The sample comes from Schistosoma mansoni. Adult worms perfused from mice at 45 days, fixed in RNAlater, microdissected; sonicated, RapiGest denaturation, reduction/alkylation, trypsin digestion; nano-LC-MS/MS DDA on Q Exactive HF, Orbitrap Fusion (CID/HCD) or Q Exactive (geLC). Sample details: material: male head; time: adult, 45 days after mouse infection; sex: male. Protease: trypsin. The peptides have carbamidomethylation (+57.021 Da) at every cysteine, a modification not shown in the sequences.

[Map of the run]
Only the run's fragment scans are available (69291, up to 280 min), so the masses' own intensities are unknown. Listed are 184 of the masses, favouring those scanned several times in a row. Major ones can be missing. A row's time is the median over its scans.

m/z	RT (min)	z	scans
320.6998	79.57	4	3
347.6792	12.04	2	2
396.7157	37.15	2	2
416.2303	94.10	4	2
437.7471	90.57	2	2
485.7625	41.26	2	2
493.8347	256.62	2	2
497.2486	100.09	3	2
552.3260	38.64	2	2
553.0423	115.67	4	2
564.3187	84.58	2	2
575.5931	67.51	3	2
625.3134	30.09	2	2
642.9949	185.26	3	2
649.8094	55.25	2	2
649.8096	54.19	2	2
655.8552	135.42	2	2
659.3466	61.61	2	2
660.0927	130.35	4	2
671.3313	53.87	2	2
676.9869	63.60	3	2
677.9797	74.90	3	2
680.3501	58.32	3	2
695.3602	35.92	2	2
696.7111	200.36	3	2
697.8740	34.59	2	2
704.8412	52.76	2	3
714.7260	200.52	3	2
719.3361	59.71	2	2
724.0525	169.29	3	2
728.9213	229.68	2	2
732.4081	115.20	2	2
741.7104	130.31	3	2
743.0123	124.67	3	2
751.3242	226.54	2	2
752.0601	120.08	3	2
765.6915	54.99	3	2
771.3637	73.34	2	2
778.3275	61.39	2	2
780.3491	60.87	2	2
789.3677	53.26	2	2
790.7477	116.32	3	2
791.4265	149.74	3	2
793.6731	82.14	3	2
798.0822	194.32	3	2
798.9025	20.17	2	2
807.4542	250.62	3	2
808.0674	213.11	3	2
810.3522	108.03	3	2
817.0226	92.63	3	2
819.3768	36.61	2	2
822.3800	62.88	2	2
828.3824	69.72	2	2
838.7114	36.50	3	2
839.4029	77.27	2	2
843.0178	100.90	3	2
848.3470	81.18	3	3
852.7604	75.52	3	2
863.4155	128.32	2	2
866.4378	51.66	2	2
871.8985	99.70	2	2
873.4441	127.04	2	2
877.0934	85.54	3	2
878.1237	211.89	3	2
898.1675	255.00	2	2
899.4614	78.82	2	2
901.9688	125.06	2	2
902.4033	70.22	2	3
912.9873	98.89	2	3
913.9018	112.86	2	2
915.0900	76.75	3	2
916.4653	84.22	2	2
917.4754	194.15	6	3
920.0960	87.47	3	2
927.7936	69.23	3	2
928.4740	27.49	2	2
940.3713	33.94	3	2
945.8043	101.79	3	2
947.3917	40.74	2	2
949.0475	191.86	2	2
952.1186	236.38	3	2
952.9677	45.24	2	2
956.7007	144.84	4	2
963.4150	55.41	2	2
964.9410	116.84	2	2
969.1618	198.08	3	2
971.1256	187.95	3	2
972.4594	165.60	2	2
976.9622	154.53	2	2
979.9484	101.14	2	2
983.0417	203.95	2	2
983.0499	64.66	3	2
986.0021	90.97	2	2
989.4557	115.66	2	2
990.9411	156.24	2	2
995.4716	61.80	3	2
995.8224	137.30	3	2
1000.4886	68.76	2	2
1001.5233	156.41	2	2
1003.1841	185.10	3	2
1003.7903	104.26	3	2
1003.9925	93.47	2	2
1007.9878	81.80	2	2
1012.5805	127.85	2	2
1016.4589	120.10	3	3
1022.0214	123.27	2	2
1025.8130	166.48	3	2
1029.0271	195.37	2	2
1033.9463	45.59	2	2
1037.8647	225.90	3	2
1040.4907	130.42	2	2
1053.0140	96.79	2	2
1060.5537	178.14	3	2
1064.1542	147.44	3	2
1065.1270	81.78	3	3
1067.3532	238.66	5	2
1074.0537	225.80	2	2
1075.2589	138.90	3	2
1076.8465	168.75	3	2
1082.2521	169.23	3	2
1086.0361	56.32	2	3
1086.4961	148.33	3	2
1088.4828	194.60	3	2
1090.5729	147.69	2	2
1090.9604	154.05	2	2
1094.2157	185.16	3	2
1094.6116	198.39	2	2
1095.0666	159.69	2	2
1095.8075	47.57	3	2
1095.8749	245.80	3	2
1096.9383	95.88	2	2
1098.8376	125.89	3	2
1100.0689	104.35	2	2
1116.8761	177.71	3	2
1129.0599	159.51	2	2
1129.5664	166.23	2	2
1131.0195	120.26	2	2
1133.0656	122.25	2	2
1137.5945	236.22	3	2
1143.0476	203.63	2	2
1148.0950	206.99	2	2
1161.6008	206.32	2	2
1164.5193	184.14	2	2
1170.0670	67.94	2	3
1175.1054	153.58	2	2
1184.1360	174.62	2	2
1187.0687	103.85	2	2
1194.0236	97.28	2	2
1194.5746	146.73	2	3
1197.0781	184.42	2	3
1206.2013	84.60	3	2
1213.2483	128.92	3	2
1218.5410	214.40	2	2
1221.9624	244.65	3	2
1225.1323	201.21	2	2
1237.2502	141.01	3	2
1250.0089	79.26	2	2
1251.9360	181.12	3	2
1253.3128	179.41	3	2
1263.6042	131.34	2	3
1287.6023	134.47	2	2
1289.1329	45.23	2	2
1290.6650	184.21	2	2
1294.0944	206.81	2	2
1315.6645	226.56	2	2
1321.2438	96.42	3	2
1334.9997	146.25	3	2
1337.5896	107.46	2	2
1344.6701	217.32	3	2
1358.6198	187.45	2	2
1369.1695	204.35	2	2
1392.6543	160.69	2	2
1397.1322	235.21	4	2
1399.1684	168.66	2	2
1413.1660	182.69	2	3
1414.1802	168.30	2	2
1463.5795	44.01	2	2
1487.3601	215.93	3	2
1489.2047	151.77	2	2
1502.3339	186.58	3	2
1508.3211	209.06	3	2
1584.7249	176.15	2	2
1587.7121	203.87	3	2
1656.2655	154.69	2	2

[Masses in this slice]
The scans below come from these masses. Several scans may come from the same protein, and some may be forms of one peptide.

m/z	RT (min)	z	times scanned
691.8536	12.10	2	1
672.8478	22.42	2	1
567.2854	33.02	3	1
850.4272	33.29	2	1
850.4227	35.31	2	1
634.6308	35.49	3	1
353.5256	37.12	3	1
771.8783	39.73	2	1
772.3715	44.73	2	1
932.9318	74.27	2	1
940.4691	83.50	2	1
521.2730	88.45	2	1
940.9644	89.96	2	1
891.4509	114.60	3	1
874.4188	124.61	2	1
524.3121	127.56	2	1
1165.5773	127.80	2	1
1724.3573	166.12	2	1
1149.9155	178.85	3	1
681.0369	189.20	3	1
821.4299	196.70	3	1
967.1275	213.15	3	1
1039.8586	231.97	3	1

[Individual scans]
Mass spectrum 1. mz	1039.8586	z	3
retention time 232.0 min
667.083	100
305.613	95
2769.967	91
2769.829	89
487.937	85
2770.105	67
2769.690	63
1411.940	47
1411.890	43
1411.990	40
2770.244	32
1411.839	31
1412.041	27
Identified fragments: none
Candidate peptides: no confident match

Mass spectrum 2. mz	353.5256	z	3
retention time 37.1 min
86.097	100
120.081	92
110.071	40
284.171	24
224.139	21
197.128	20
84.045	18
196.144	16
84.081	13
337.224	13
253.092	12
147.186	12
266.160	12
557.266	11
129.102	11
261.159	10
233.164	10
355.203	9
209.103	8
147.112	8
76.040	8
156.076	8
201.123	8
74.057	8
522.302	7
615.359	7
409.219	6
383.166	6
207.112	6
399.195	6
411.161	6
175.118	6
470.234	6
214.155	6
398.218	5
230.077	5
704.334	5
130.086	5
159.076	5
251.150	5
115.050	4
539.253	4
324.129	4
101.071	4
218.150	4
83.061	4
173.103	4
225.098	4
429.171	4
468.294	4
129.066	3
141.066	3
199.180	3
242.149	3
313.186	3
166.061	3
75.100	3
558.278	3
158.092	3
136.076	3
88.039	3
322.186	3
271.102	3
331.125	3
Identified fragments:
y1 +K 147.112
y2 +H 284.171
y3 +D 399.195
y4 +A 470.234
y5 +S 557.266
y6 +F 704.334
b2 +QL 242.149
y1-H2O 129.102
y1-NH3 130.086
y2-H2O 266.160
y5-H2O 539.253
b2-H2O 224.139
b3-H2O 337.224
a1 101.071
a2 214.155
internal SA-H2O 141.066
internal SA 159.076
internal DH-CO 225.098
internal LF-CO 233.164
internal DH 253.092
internal LF 261.159
internal ADH 324.129
internal SADH 411.161
imm. Q-NH3 84.045
imm. K-NH3 84.081
imm. L/I 86.097
imm. D 88.039
imm. H 110.071
imm. F 120.081
Candidate peptides:
1. QLLFSADHK (confident)

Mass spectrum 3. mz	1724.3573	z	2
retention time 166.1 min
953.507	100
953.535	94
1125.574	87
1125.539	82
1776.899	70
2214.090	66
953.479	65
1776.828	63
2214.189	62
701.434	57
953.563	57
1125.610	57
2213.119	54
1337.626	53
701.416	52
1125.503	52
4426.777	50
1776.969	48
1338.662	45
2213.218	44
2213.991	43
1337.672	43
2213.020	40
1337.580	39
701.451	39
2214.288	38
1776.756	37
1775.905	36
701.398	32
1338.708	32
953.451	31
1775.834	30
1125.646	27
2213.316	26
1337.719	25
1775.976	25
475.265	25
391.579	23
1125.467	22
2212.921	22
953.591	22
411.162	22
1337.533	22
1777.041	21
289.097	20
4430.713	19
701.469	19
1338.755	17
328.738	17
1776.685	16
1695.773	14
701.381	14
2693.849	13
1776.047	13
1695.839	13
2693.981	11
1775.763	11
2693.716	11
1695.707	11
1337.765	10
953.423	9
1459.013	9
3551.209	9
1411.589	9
Identified fragments:
y4 475.265
y6 +LL 701.434
y8 +HD 953.507
y10 +GD 1125.574
y12 +PD 1337.626
y16 1775.905
Candidate peptides:
1. YASICQQNGLVPIVEPEVLPDGDHDLLTAQR (tentative)

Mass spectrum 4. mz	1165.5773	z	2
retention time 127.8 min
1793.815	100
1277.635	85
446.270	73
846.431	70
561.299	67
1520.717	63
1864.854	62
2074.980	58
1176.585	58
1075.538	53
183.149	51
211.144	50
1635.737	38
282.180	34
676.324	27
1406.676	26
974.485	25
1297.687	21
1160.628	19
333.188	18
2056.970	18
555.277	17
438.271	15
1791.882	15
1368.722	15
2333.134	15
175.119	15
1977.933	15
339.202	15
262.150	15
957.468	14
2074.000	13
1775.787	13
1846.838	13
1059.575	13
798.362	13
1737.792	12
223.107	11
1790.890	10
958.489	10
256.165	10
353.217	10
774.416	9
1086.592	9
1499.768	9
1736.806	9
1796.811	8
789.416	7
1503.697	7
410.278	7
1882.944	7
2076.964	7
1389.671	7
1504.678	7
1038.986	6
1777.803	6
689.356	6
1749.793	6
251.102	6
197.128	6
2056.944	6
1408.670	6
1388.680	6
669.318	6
Identified fragments:
y1 +R 175.119
y2 +S 262.150
y3 +A 333.188
y4 +L 446.270
y5 +D 561.299
y6 +D 676.324
y7 +L 789.416
y8 +G 846.431
y9 +Q 974.485
y10 +T 1075.538
y11 +T 1176.585
y12 +T 1277.635
y13 +E 1406.676
y14 +N 1520.717
y15 +D 1635.737
y16 +T 1736.806
y17 +G 1793.815
y18 +A 1864.854
y19 +L 1977.933
y20 +P 2074.980
b3 +GVV 256.165
b4 +P 353.217
y9-NH3 957.468
y14-NH3 1503.697
y17-H2O 1775.787
y18-H2O 1846.838
y20-H2O 2056.970
internal PL-CO 183.149
internal VP 197.128
internal PL 211.144
internal PLA 282.180
internal PLAG 339.202
internal PLAGTD 555.277
Candidate peptides:
1. GVVPLAGTDNETTTQGLDDLASR (confident)

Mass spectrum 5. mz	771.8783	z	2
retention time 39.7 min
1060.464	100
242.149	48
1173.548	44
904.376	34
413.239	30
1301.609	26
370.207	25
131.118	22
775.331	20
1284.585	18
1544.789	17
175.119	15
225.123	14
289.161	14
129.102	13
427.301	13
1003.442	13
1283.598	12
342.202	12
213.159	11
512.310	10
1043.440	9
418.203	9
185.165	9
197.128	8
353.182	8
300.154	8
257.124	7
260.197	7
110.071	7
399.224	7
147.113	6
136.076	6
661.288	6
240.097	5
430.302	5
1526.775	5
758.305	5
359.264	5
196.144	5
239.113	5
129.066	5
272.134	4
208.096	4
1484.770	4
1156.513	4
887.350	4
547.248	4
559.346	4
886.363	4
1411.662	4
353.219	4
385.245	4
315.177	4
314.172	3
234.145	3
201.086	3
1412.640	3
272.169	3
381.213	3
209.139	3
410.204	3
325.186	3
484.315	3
Identified fragments:
y1 +R 175.119
y2 +N 289.161
y3 +E 418.203
y4 +E 547.248
y5 +N 661.288
y6 +N 775.331
y7 +E 904.376
y8 +V 1003.442
y9 +G 1060.464
y10 +I 1173.548
y11 +Q 1301.609
b2 +LQ 242.149
b3 +Q 370.207
y2-NH3 272.134
y6-NH3 758.305
y7-H2O 886.363
y7-NH3 887.350
y9-NH3 1043.440
y10-NH3 1156.513
y11-H2O 1283.598
y11-NH3 1284.585
y12-H2O 1411.662
y12-NH3 1412.640
b2-NH3 225.123
b3-NH3 353.182
internal QQ 257.124
internal IGVE 399.224
Candidate peptides:
1. LQQIGVENNEENR (confident)

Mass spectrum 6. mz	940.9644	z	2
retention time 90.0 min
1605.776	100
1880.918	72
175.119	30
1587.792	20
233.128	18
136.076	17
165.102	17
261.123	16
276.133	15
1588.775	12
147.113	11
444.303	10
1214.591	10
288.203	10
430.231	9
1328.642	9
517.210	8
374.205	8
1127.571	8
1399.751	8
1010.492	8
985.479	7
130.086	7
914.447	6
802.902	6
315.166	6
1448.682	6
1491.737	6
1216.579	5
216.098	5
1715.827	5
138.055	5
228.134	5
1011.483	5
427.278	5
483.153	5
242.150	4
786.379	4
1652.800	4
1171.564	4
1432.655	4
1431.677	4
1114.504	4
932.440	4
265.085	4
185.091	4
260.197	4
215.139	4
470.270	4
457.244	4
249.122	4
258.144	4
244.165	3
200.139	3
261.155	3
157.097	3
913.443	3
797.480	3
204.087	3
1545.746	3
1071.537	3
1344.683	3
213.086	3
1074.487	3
Identified fragments:
y1 +R 175.119
y3 +LR 444.303
y13 1605.776
b2 +FQ 276.133
y3-NH3 427.278
y6-NH3 786.379
y7-H2O 913.443
y7-NH3 914.447
y8-NH3 985.479
y9-NH3 1114.504
y10-H2O 1214.591
y11-NH3 1328.642
y13-H2O 1587.792
y13-NH3 1588.775
y14-H2O 1715.827
prec-NH3++ 932.440
prec 1880.918
internal LT 215.139
internal PY-CO 233.128
internal PY 261.123
internal PYL 374.205
imm. Y 136.076
Candidate peptides:
1. FQPYLTEAQEN[+0.9840]DLRR (tentative)
2. FQPYLTEAQENDLRR selected as M+1 (doubtful)

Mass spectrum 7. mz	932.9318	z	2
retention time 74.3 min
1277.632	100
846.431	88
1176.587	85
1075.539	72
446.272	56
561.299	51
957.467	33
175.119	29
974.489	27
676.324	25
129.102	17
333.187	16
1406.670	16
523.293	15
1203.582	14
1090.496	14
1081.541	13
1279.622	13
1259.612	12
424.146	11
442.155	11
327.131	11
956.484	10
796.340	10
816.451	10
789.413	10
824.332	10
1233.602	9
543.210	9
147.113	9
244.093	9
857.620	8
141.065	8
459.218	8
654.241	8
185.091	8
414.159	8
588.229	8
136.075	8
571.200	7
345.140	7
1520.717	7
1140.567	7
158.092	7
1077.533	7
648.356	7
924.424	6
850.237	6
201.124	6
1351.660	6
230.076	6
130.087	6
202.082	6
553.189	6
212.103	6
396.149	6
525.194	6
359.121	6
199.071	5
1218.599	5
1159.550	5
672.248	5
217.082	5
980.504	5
Compared with scan 4, this peptide measures about 465.29 Da lighter. Recurring here: that scan's y7, y8, y9, y10, y11, y12, y13 and y14.
Identified fragments:
y1 +R 175.119
y3 +AS 333.187
y4 +L 446.272
y5 +D 561.299
y6 +D 676.324
y7 +L 789.413
y8 +G 846.431
y9 +Q 974.489
y10 +T 1075.539
y11 +T 1176.587
y12 +T 1277.632
y13 +E 1406.670
y14 +N 1520.717
b4 345.140
b6 +NE 588.229
y1-NH3 158.092
y9-H2O 956.484
y9-NH3 957.467
y11-NH3 1159.550
y12-H2O 1259.612
b3-H2O 212.103
b4-H2O 327.131
b5-NH3 442.155
b6-NH3 571.200
b7-NH3 672.248
internal TD-H2O 199.071
internal DN-CO 202.082
internal TD 217.082
internal DN 230.076
internal NE 244.093
internal DNE 359.121
Candidate peptides:
1. AGTDNETTTQGLDDLASR (confident)

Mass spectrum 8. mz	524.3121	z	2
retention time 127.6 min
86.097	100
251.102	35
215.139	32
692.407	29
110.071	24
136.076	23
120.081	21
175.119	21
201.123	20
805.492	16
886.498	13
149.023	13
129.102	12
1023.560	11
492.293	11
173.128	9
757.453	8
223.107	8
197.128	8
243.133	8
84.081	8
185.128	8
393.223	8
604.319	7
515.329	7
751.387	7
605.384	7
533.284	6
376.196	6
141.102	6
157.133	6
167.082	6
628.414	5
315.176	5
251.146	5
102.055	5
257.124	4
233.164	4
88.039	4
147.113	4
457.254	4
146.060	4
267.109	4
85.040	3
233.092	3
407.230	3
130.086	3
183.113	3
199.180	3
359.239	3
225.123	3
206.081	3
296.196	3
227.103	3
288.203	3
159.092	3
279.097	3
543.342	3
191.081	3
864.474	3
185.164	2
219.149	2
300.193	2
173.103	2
Identified fragments:
y1 +R 175.119
y3 +FA 393.223
y4 +V 492.293
y6 +SL 692.407
y7 +I 805.492
b2 +EI 243.133
y3-NH3 376.196
b2-H2O 225.123
a1 102.055
a2 215.139
internal IS-CO 173.128
internal IS-H2O 183.113
internal IS 201.123
internal SLV 300.193
imm. L/I 86.097
imm. F 120.081
Candidate peptides:
1. EIISLVFAR (confident)
Likely co-fragmented peptide: DYGVLHEELGVALR [z=3] - b2 279.097, y2 288.203, y3 359.239, y5 515.329, y6 628.414, y7 757.453, y8 886.498, y9 1023.560

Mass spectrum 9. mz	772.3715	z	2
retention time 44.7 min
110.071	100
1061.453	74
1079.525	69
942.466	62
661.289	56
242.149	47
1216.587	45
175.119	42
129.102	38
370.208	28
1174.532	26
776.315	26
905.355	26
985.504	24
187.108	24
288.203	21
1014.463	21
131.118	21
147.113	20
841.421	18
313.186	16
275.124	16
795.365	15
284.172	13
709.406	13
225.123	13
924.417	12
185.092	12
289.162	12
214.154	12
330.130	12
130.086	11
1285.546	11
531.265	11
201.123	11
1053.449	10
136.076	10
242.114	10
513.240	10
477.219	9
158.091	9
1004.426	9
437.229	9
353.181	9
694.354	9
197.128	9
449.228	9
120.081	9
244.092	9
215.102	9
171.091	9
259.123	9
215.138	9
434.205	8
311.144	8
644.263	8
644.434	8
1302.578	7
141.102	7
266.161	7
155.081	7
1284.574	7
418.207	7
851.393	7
Against scan 5, this peptide measures about 0.99 Da heavier. Shared peaks include that scan's b2, b3, y1, y2, y3 and y5. Shifted by that mass: that scan's y6 to 776.315, y7 to 905.355, y8 to 1004.426, y9 to 1061.453, y10 to 1174.532.
Identified fragments:
y1 +R 175.119
y2 +N 289.162
y3 +E 418.207
y5 +NE 661.289
y6 +N[+0.9840] 776.315
y7 +E 905.355
y8 +V 1004.426
y9 +G 1061.453
y10 +I 1174.532
y11 +Q 1302.578
b2 +LQ 242.149
b3 +Q 370.208
y1-NH3 158.091
y5-NH3 644.263
y11-H2O 1284.574
b2-NH3 225.123
b3-NH3 353.181
a2 214.154
Candidate peptides:
1. LQQIGVEN[+0.9840]NEENR (confident)

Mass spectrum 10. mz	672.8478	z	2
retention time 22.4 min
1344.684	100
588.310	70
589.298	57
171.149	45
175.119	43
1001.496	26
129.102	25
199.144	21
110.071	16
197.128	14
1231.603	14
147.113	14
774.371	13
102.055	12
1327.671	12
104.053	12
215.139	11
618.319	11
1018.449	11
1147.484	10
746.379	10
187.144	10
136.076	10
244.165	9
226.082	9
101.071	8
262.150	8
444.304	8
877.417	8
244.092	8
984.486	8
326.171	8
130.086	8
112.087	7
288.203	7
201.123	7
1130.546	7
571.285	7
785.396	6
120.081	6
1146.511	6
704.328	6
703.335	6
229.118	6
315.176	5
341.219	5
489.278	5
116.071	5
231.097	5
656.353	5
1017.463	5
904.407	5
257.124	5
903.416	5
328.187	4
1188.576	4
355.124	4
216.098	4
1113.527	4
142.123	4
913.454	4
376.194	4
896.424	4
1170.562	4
Identified fragments:
y1 +R 175.119
y3 +LR 444.304
y9 1130.546
y10 +T 1231.603
b2 +LT 215.139
b10 1170.562
y5-NH3 656.353
y5-H2O++ 328.187
y6-NH3 785.396
y7-NH3 913.454
y8-NH3 984.486
y9-NH3 1113.527
b2-H2O 197.128
b3-H2O 326.171
a2 187.144
prec 1344.684
imm. Q 101.071
imm. E 102.055
imm. R-NH3 112.087
Candidate peptides:
1. LTEAQENDLRR (confident)

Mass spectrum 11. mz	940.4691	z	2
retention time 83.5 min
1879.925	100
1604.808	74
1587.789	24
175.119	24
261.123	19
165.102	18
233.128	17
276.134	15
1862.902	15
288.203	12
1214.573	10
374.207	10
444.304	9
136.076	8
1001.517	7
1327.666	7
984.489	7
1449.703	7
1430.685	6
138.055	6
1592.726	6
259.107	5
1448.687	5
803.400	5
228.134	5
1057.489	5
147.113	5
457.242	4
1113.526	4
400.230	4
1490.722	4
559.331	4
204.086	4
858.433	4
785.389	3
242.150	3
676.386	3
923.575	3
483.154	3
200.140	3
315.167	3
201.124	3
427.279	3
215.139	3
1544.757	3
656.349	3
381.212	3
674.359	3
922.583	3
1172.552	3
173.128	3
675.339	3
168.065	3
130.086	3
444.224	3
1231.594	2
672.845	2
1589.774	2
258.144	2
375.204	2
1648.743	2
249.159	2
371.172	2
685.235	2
Against scan 10, the neutral mass is about 535.24 Da heavier. The peaks in common include scan 10's y1, y3 and y10.
Identified fragments:
y1 +R 175.119
y3 +LR 444.304
y4 +D 559.331
y8 1001.517
y10 +TE 1231.594
y11++ +L 672.845
y13 +PY 1604.808
b2 +FQ 276.134
y3-NH3 427.279
y5-NH3 656.349
y6-NH3 785.389
y8-NH3 984.489
y9-NH3 1113.526
y10-NH3 1214.573
y11-NH3 1327.666
y12-NH3 1490.722
b2-NH3 259.107
prec 1879.925
internal LT 215.139
internal PY-CO 233.128
internal PY 261.123
internal PYL 374.207
imm. Y 136.076
Candidate peptides:
1. FQPYLTEAQENDLRR (confident)

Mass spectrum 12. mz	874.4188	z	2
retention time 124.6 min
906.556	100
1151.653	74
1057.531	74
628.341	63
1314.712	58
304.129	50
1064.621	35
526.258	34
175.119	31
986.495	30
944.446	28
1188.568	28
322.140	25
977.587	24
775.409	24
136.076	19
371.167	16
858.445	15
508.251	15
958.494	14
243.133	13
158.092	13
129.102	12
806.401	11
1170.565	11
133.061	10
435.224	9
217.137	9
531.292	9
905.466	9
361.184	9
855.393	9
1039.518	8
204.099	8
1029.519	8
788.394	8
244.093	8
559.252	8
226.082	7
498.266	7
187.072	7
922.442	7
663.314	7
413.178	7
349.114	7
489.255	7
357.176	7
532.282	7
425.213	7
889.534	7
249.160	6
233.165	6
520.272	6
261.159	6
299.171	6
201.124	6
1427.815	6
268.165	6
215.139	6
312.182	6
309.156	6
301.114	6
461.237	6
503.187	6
Identified fragments:
y1 +N 133.061
y2 +A 204.099
b2 +IS 201.124
b4 +SH 425.213
b5 +T 526.258
b9 986.495
b10 +A 1057.531
b11 +M 1188.568
y2-NH3 187.072
y3-NH3 301.114
b5-H2O 508.251
b8-H2O 855.393
b10-H2O 1039.518
b11-H2O 1170.565
a5 498.266
a9 958.494
internal LEN 357.176
internal SSHT 413.178
internal SYLA 435.224
internal PSYL 461.237
internal PSYLAM 663.314
imm. Y 136.076
Candidate peptides:
1. ISSHTPSYLAMLENAN (confident)

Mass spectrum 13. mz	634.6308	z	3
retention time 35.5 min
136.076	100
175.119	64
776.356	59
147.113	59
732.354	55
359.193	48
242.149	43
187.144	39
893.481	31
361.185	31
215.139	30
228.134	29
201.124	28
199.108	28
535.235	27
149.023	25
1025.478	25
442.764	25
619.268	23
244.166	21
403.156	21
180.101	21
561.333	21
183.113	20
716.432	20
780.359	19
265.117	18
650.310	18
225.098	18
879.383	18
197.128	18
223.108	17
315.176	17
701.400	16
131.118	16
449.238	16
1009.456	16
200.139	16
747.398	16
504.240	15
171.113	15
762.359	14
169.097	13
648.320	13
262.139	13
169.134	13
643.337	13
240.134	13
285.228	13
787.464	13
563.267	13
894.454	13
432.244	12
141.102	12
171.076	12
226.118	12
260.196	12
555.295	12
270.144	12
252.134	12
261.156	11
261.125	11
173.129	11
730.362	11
Identified fragments:
y1 +K 147.113
y4 +DVA 432.244
y7 +NDD 776.356
b2 +HS 225.098
y2-H2O 200.139
y2-NH3 201.124
b8-H2O 780.359
b10-H2O++ 504.240
Candidate peptides:
1. HSNVASTTINTNDDDVAK (tentative)

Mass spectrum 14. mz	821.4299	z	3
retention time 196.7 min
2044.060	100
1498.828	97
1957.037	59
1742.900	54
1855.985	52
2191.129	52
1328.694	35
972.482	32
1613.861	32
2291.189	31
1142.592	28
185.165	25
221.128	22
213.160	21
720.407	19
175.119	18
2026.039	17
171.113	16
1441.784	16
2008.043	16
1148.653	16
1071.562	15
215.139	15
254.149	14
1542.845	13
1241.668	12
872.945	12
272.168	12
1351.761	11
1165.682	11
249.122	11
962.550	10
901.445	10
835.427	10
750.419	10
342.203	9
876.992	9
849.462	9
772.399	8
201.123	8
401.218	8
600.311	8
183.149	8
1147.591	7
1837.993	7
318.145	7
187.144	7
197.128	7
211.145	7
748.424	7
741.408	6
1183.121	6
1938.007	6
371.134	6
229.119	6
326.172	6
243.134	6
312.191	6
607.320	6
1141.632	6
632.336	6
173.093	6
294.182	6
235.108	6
Identified fragments:
y1 +R 175.119
y2 +P 272.168
y10 1165.682
y11 +W 1351.761
y12 +F 1498.828
y13 +D 1613.861
y14 +E 1742.900
y15 +I 1855.985
y16 +T 1957.037
y17 +S 2044.060
b2 +VA 171.113
b19 2191.129
y6-NH3 748.424
y7-NH3 849.462
y8-NH3 962.550
y10-NH3 1148.653
y12-NH3++ 741.408
y15-H2O 1837.993
y17-H2O 2026.039
b3-H2O 254.149
b4-H2O 401.218
internal AT 173.093
internal VL-CO 185.165
internal TI-CO 187.144
internal TI-H2O 197.128
internal TV 201.123
internal VL 213.160
internal TI 215.139
internal TF-CO 221.128
internal FS 235.108
internal IE 243.134
internal TF 249.122
Candidate peptides:
1. VATFSTIEDFWSVLTHTVRPR (confident)

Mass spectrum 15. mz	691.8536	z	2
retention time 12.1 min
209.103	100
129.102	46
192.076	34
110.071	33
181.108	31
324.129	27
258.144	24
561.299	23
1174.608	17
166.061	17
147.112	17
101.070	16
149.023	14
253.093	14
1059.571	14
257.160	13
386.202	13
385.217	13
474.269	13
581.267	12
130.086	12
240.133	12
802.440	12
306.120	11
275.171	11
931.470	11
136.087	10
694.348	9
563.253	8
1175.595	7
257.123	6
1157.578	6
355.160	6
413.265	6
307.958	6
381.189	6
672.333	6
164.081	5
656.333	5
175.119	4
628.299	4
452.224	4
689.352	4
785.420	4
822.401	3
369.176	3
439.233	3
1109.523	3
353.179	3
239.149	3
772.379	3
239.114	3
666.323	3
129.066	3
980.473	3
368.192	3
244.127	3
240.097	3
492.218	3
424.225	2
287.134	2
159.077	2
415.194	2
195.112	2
Identified fragments:
y1 +K 147.112
y2 +Q 275.171
y4 +AQ 474.269
y5 +S 561.299
y6 +Q 689.352
y7 +L 802.440
y8 +E 931.470
y9 +K 1059.571
y10 +D 1174.608
y11++ +H 656.333
b2 +AH 209.103
b3 +D 324.129
b4 +K 452.224
b5 +E 581.267
b6 +L 694.348
b7 +Q 822.401
b9 +SA 980.473
y1-H2O 129.102
y1-NH3 130.086
y2-H2O 257.160
y2-NH3 258.144
y3-H2O 385.217
y3-NH3 386.202
y6-NH3 672.333
y7-NH3 785.420
y10-NH3 1157.578
b3-H2O 306.120
b5-H2O 563.253
a2 181.108
a4 424.225
internal SA 159.077
internal DK 244.127
internal HD 253.093
internal QQ 257.123
internal QSA 287.134
internal HDK 381.189
internal QSAQ 415.194
imm. Q 101.070
imm. H 110.071
Candidate peptides:
1. AHDKELQSAQQK (confident)

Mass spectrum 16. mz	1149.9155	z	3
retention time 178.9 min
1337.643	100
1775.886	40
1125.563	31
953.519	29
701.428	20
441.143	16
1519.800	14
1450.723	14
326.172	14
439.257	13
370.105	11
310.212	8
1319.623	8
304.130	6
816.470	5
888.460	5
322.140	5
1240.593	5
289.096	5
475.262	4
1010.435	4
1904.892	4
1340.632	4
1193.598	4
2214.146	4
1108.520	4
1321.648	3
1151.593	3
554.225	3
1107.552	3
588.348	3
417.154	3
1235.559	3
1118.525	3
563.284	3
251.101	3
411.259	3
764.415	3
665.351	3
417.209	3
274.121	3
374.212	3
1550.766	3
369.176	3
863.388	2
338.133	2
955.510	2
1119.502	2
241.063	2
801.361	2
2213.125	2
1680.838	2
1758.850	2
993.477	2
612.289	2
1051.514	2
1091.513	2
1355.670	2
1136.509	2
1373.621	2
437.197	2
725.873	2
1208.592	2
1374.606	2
Identified fragments:
y3 +AQR 374.212
y4 +T 475.262
y5 +L 588.348
y6 +L 701.428
y7 +D 816.470
y8 +H 953.519
y10 +GD 1125.563
y10++ 563.284
y11 +D 1240.593
y12 +P 1337.643
y13 +L 1450.723
y13++ 725.873
y16 +PEV 1775.886
y16++ 888.460
y20 2214.146
y20++ 1107.552
b3 +YAS 322.140
y9-NH3 1051.514
y10-NH3 1108.520
y11-NH3++ 612.289
y12-H2O 1319.623
y16-NH3 1758.850
b3-H2O 304.130
b4-H2O 417.209
internal IC 274.121
internal CQ 289.096
internal LVP 310.212
internal VEP 326.172
internal CQQ 417.154
internal PIVE 439.257
internal PIVEPE 665.351
Candidate peptides:
1. YASICQQNGLVPIVEPEVLPDGDHDLLTAQR (fairly confident)

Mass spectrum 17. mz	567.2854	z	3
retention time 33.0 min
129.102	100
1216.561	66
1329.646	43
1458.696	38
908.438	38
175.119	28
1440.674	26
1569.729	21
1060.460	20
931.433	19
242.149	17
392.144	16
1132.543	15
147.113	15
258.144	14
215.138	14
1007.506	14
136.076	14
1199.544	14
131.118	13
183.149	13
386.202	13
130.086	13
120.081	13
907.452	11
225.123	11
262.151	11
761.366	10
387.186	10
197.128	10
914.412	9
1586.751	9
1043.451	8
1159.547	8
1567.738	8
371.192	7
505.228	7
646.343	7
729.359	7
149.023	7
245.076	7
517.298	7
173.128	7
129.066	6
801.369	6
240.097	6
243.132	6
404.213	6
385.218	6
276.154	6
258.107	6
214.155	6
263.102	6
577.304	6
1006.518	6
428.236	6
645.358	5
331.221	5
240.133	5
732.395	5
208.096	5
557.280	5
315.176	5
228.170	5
Identified fragments:
y1 +R 175.119
y2 +R 331.221
y7 931.433
y9 +VE 1159.547
y10 +G 1216.561
y11 +I 1329.646
y12++ +Q 729.359
b2 +LQ 242.149
y3-NH3 428.236
y4-NH3 557.280
y7-NH3 914.412
y8-NH3 1043.451
y10-NH3 1199.544
y12-NH3 1440.674
y13-H2O 1567.738
b2-NH3 225.123
a2 214.155
Candidate peptides:
1. LQQIGVENNEENRR selected as M+1 (tentative)
2. LQ[+0.9840]QIGVENNEENRR (doubtful)
3. LQQ[+0.9840]IGVENNEENRR (doubtful)

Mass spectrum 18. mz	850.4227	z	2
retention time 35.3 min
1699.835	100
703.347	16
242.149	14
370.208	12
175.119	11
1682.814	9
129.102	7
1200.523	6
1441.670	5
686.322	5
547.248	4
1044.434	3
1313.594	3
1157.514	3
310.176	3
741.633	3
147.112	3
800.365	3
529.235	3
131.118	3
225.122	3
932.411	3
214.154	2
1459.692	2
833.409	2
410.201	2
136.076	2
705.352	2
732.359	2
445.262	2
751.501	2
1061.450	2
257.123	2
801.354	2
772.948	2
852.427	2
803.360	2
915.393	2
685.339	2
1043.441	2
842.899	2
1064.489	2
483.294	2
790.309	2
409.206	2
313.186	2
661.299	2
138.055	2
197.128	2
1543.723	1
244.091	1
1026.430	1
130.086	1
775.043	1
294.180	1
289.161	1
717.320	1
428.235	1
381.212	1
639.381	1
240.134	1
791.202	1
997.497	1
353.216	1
Relative to scan 9, this peptide measures about 156.10 Da heavier. Shared peaks include scan 9's b2, b3 and y1. Moved by the same mass: that scan's y2 to 445.262 (y3 here), y6 to 932.411 (y7 here), y7 to 1061.450 (y8 here).
Identified fragments:
y1 +R 175.119
y3 +NR 445.262
y5 +EE 703.347
y7 +NN[+0.9840] 932.411
y8 +E 1061.450
b2 +LQ 242.149
b3 +Q 370.208
b4 +I 483.294
b6 +GV 639.381
b9 +ENN[+0.9840] 997.497
y3-NH3 428.235
y5-H2O 685.339
y5-NH3 686.322
y6-H2O 800.365
y6-NH3 801.354
y7-NH3 915.393
y8-H2O 1043.441
y8-NH3 1044.434
y10-NH3 1200.523
y11-NH3 1313.594
y12-NH3 1441.670
b2-NH3 225.122
a2 214.154
prec 1699.835
internal EENR 529.235
Candidate peptides:
1. LQQIGVENN[+0.9840]EENRR (fairly confident)

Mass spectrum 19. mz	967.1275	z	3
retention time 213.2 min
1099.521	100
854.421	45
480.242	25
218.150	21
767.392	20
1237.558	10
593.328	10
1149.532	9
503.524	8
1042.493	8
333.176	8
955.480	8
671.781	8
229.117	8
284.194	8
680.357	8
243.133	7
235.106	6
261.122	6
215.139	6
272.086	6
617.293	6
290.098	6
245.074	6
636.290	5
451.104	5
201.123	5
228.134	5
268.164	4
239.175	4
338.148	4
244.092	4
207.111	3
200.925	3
Identified fragments: none
Candidate peptides: unknown

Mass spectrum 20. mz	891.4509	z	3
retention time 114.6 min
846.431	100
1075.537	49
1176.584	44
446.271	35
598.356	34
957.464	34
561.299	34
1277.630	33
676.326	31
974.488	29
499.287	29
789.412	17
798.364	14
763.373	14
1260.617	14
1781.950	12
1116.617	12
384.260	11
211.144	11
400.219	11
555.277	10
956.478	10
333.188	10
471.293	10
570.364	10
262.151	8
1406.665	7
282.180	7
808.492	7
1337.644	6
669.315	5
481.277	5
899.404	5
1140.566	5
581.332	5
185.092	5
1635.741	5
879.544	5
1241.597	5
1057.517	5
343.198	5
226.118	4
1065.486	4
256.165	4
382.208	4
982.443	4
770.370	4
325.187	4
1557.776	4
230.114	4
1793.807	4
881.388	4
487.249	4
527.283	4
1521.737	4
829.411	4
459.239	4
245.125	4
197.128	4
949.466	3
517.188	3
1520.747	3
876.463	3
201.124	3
Relative to scan 4, the neutral mass is about 342.19 Da heavier. Recurring here: that scan's y8, y9, y10, y11, y12, y13, y15 and y17. Shifted by that mass: scan 4's b3 to 598.356 (b6 here).
Identified fragments:
y2 +SR 262.151
y3 +A 333.188
y4 +L 446.271
y5 +D 561.299
y6 +D 676.326
y7 +L 789.412
y8 +G 846.431
y9 +Q 974.488
y10 +T 1075.537
y11 +T 1176.584
y12 +T 1277.630
y13 +E 1406.665
y15 +DN 1635.741
y17 +GT 1793.807
b3 +VDK 343.198
b4 +G 400.219
b5 +V 499.287
b6 +V 598.356
b8 +PL 808.492
y2-NH3 245.125
y8-NH3 829.411
y9-H2O 956.478
y9-NH3 957.464
y10-H2O 1057.517
b3-H2O 325.187
b4-H2O 382.208
b5-H2O 481.277
b6-NH3 581.332
a5 471.293
a6 570.364
internal VP 197.128
internal PL 211.144
internal TQ 230.114
internal GVV 256.165
internal PLA 282.180
internal KGVV 384.260
internal PLAGTD 555.277
Candidate peptides:
1. VDKGVVPLAGTDNETTTQGLDDLASR (confident)

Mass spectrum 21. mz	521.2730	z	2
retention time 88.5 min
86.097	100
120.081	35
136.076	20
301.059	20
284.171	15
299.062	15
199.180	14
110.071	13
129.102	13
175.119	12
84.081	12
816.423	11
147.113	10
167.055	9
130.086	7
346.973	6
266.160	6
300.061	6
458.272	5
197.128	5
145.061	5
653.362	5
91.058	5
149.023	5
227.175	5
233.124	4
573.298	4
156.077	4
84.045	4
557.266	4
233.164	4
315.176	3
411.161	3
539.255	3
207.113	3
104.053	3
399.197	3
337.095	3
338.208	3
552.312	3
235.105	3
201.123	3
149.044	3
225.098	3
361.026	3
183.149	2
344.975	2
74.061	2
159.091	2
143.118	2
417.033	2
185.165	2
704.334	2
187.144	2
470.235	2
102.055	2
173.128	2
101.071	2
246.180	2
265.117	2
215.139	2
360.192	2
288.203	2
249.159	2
Against scan 2, the neutral mass is about 17.02 Da lighter. Recurring here: that scan's y1, y2, y3, y4, y5 and y6.
Identified fragments:
y1 +K 147.113
y2 +H 284.171
y3 +D 399.197
y4 +A 470.235
y5 +S 557.266
y6 +F 704.334
b3 +[-17.0265]-QLL 338.208
y1-H2O 129.102
y1-NH3 130.086
y2-H2O 266.160
y5-H2O 539.255
b2-H2O 207.113
a1 84.045
a2 197.128
internal LL-CO 199.180
internal LL 227.175
internal SADH 411.161
imm. K-NH3 84.081
imm. L/I 86.097
imm. Q 101.071
imm. H 110.071
imm. F 120.081
Candidate peptides:
1. [-17.0265]-QLLFSADHK (confident)

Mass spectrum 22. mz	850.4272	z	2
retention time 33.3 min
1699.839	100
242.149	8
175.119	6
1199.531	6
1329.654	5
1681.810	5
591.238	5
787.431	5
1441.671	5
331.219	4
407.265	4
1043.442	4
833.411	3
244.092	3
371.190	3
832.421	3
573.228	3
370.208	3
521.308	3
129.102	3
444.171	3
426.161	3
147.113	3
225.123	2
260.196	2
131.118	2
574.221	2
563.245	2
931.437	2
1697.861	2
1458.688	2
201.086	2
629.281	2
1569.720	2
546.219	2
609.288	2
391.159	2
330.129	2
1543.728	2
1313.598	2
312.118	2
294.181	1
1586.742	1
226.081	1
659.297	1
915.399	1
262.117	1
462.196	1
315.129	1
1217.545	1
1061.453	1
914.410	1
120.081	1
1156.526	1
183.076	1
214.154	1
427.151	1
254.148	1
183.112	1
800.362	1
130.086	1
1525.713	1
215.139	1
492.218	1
Identified fragments:
y1 +R 175.119
y2 +R 331.219
y8 1061.453
y10 +GV 1217.545
y12 +QI 1458.688
y13 +Q 1586.742
b2 +LQ 242.149
b3 +Q 370.208
b13 1525.713
y6-NH3 800.362
y7-H2O 914.410
y7-NH3 915.399
y8-H2O 1043.442
y10-H2O 1199.531
y11-NH3 1313.598
y12-NH3 1441.671
y13-NH3 1569.720
b2-NH3 225.123
a2 214.154
prec 1699.839
Candidate peptides:
1. LQQIGVEN[+0.9840]NEENRR (doubtful)
2. LQQ[+0.9840]IGVENNEENRR (doubtful)
3. LQQIGVENNEEN[+0.9840]RR (doubtful)
Localization is not certain.

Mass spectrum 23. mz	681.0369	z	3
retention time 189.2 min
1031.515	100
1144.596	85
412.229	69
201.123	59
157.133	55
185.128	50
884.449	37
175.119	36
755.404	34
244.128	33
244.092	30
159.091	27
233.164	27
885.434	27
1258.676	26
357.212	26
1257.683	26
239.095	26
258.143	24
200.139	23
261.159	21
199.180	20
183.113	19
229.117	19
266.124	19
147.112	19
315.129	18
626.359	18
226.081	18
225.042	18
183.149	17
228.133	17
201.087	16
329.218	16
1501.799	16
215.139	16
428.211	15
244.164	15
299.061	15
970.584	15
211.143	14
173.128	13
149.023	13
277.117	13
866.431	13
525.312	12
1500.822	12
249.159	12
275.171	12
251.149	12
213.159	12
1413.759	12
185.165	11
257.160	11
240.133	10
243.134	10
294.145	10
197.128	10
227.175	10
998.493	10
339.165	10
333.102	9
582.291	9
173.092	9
Identified fragments:
y1 +K 147.112
y2 +Q 275.171
y3 +H 412.229
y4 +L 525.312
y5 +T 626.359
y6 +E 755.404
y7 +E 884.449
y8 +F 1031.515
y9 +L 1144.596
y10 +I 1257.683
y12 +GV 1413.759
b2 +LA 185.128
b4 +EN 428.211
y2-H2O 257.160
y2-NH3 258.143
y7-H2O 866.431
a2 157.133
internal AE-CO 173.092
internal IS-CO 173.128
internal IS-H2O 183.113
internal VI-CO 185.165
internal TL-H2O 197.128
internal IL-CO 199.180
internal NI-CO 200.139
internal AE 201.087
internal IS 201.123
internal VI 213.159
internal TL 215.139
internal EN-H2O 226.081
internal IL 227.175
internal NI 228.133
internal LF-CO 233.164
internal EN 244.092
internal SGV 244.128
internal LH 251.149
internal LF 261.159
internal HQ 266.124
internal FE 277.117
internal AEN 315.129
internal ISGV 357.212
y10 13C 1258.676
Candidate peptides:
1. LAENISGVILFEETLHQK (confident)

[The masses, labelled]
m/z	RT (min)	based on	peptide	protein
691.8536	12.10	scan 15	AHDKELQSAQQK	Clathrin light chain (A0A3Q0KCU0)
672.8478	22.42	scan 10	LTEAQENDLRR	Fructose-bisphosphate aldolase (P53442)
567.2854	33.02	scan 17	LQQIGVENNEENRR selected as M+1 (modification uncertain)	Fructose-bisphosphate aldolase (P53442)
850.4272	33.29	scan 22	LQQIGVEN[+0.9840]NEENRR (only a guess)	Fructose-bisphosphate aldolase (P53442), if the peptide is right
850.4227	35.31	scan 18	LQQIGVENN[+0.9840]EENRR	Fructose-bisphosphate aldolase (P53442)
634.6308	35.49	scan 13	HSNVASTTINTNDDDVAK (uncertain)	Putative faf1 protein (A0A5K4EGY1), if the peptide is right
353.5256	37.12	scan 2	QLLFSADHK	Fructose-bisphosphate aldolase (P53442)
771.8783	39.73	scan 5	LQQIGVENNEENR	Fructose-bisphosphate aldolase (P53442)
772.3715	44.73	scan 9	LQQIGVEN[+0.9840]NEENR	Fructose-bisphosphate aldolase (P53442)
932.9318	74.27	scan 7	AGTDNETTTQGLDDLASR	Fructose-bisphosphate aldolase (P53442)
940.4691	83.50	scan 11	FQPYLTEAQENDLRR	Fructose-bisphosphate aldolase (P53442)
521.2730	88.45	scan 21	[-17.0265]-QLLFSADHK	Fructose-bisphosphate aldolase (P53442)
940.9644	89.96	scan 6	FQPYLTEAQEN[+0.9840]DLRR (only a guess)	Fructose-bisphosphate aldolase (P53442), if the peptide is right
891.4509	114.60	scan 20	VDKGVVPLAGTDNETTTQGLDDLASR	Fructose-bisphosphate aldolase (P53442)
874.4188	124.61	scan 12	ISSHTPSYLAMLENAN	Fructose-bisphosphate aldolase (P53442)
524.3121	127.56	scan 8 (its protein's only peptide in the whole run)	EIISLVFAR	AP complex subunit sigma (G4V8G4) (rests on one peptide)
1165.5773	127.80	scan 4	GVVPLAGTDNETTTQGLDDLASR	Fructose-bisphosphate aldolase (P53442)
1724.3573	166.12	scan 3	YASICQQNGLVPIVEPEVLPDGDHDLLTAQR (uncertain)	Fructose-bisphosphate aldolase (P53442), if the peptide is right
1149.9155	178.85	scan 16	YASICQQNGLVPIVEPEVLPDGDHDLLTAQR	Fructose-bisphosphate aldolase (P53442)
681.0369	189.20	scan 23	LAENISGVILFEETLHQK	Fructose-bisphosphate aldolase (P53442)
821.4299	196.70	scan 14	VATFSTIEDFWSVLTHTVRPR	Putative eukaryotic translation initiation factor 4e (G4VCF5)
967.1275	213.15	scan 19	unlabelled	-
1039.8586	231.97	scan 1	unlabelled	-

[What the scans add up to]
- Scans 2, 4, 5, 7, 9, 10, 11, 12, 16, 17, 18, 20, 21 and 23: 11 peptides of Fructose-bisphosphate aldolase (P53442). These scans cover residues 4-18, 44-57, 61-87, 109-134, 154-169 and 174-204 of its 363 residues. Scans 3, 6 and 22 may belong here too.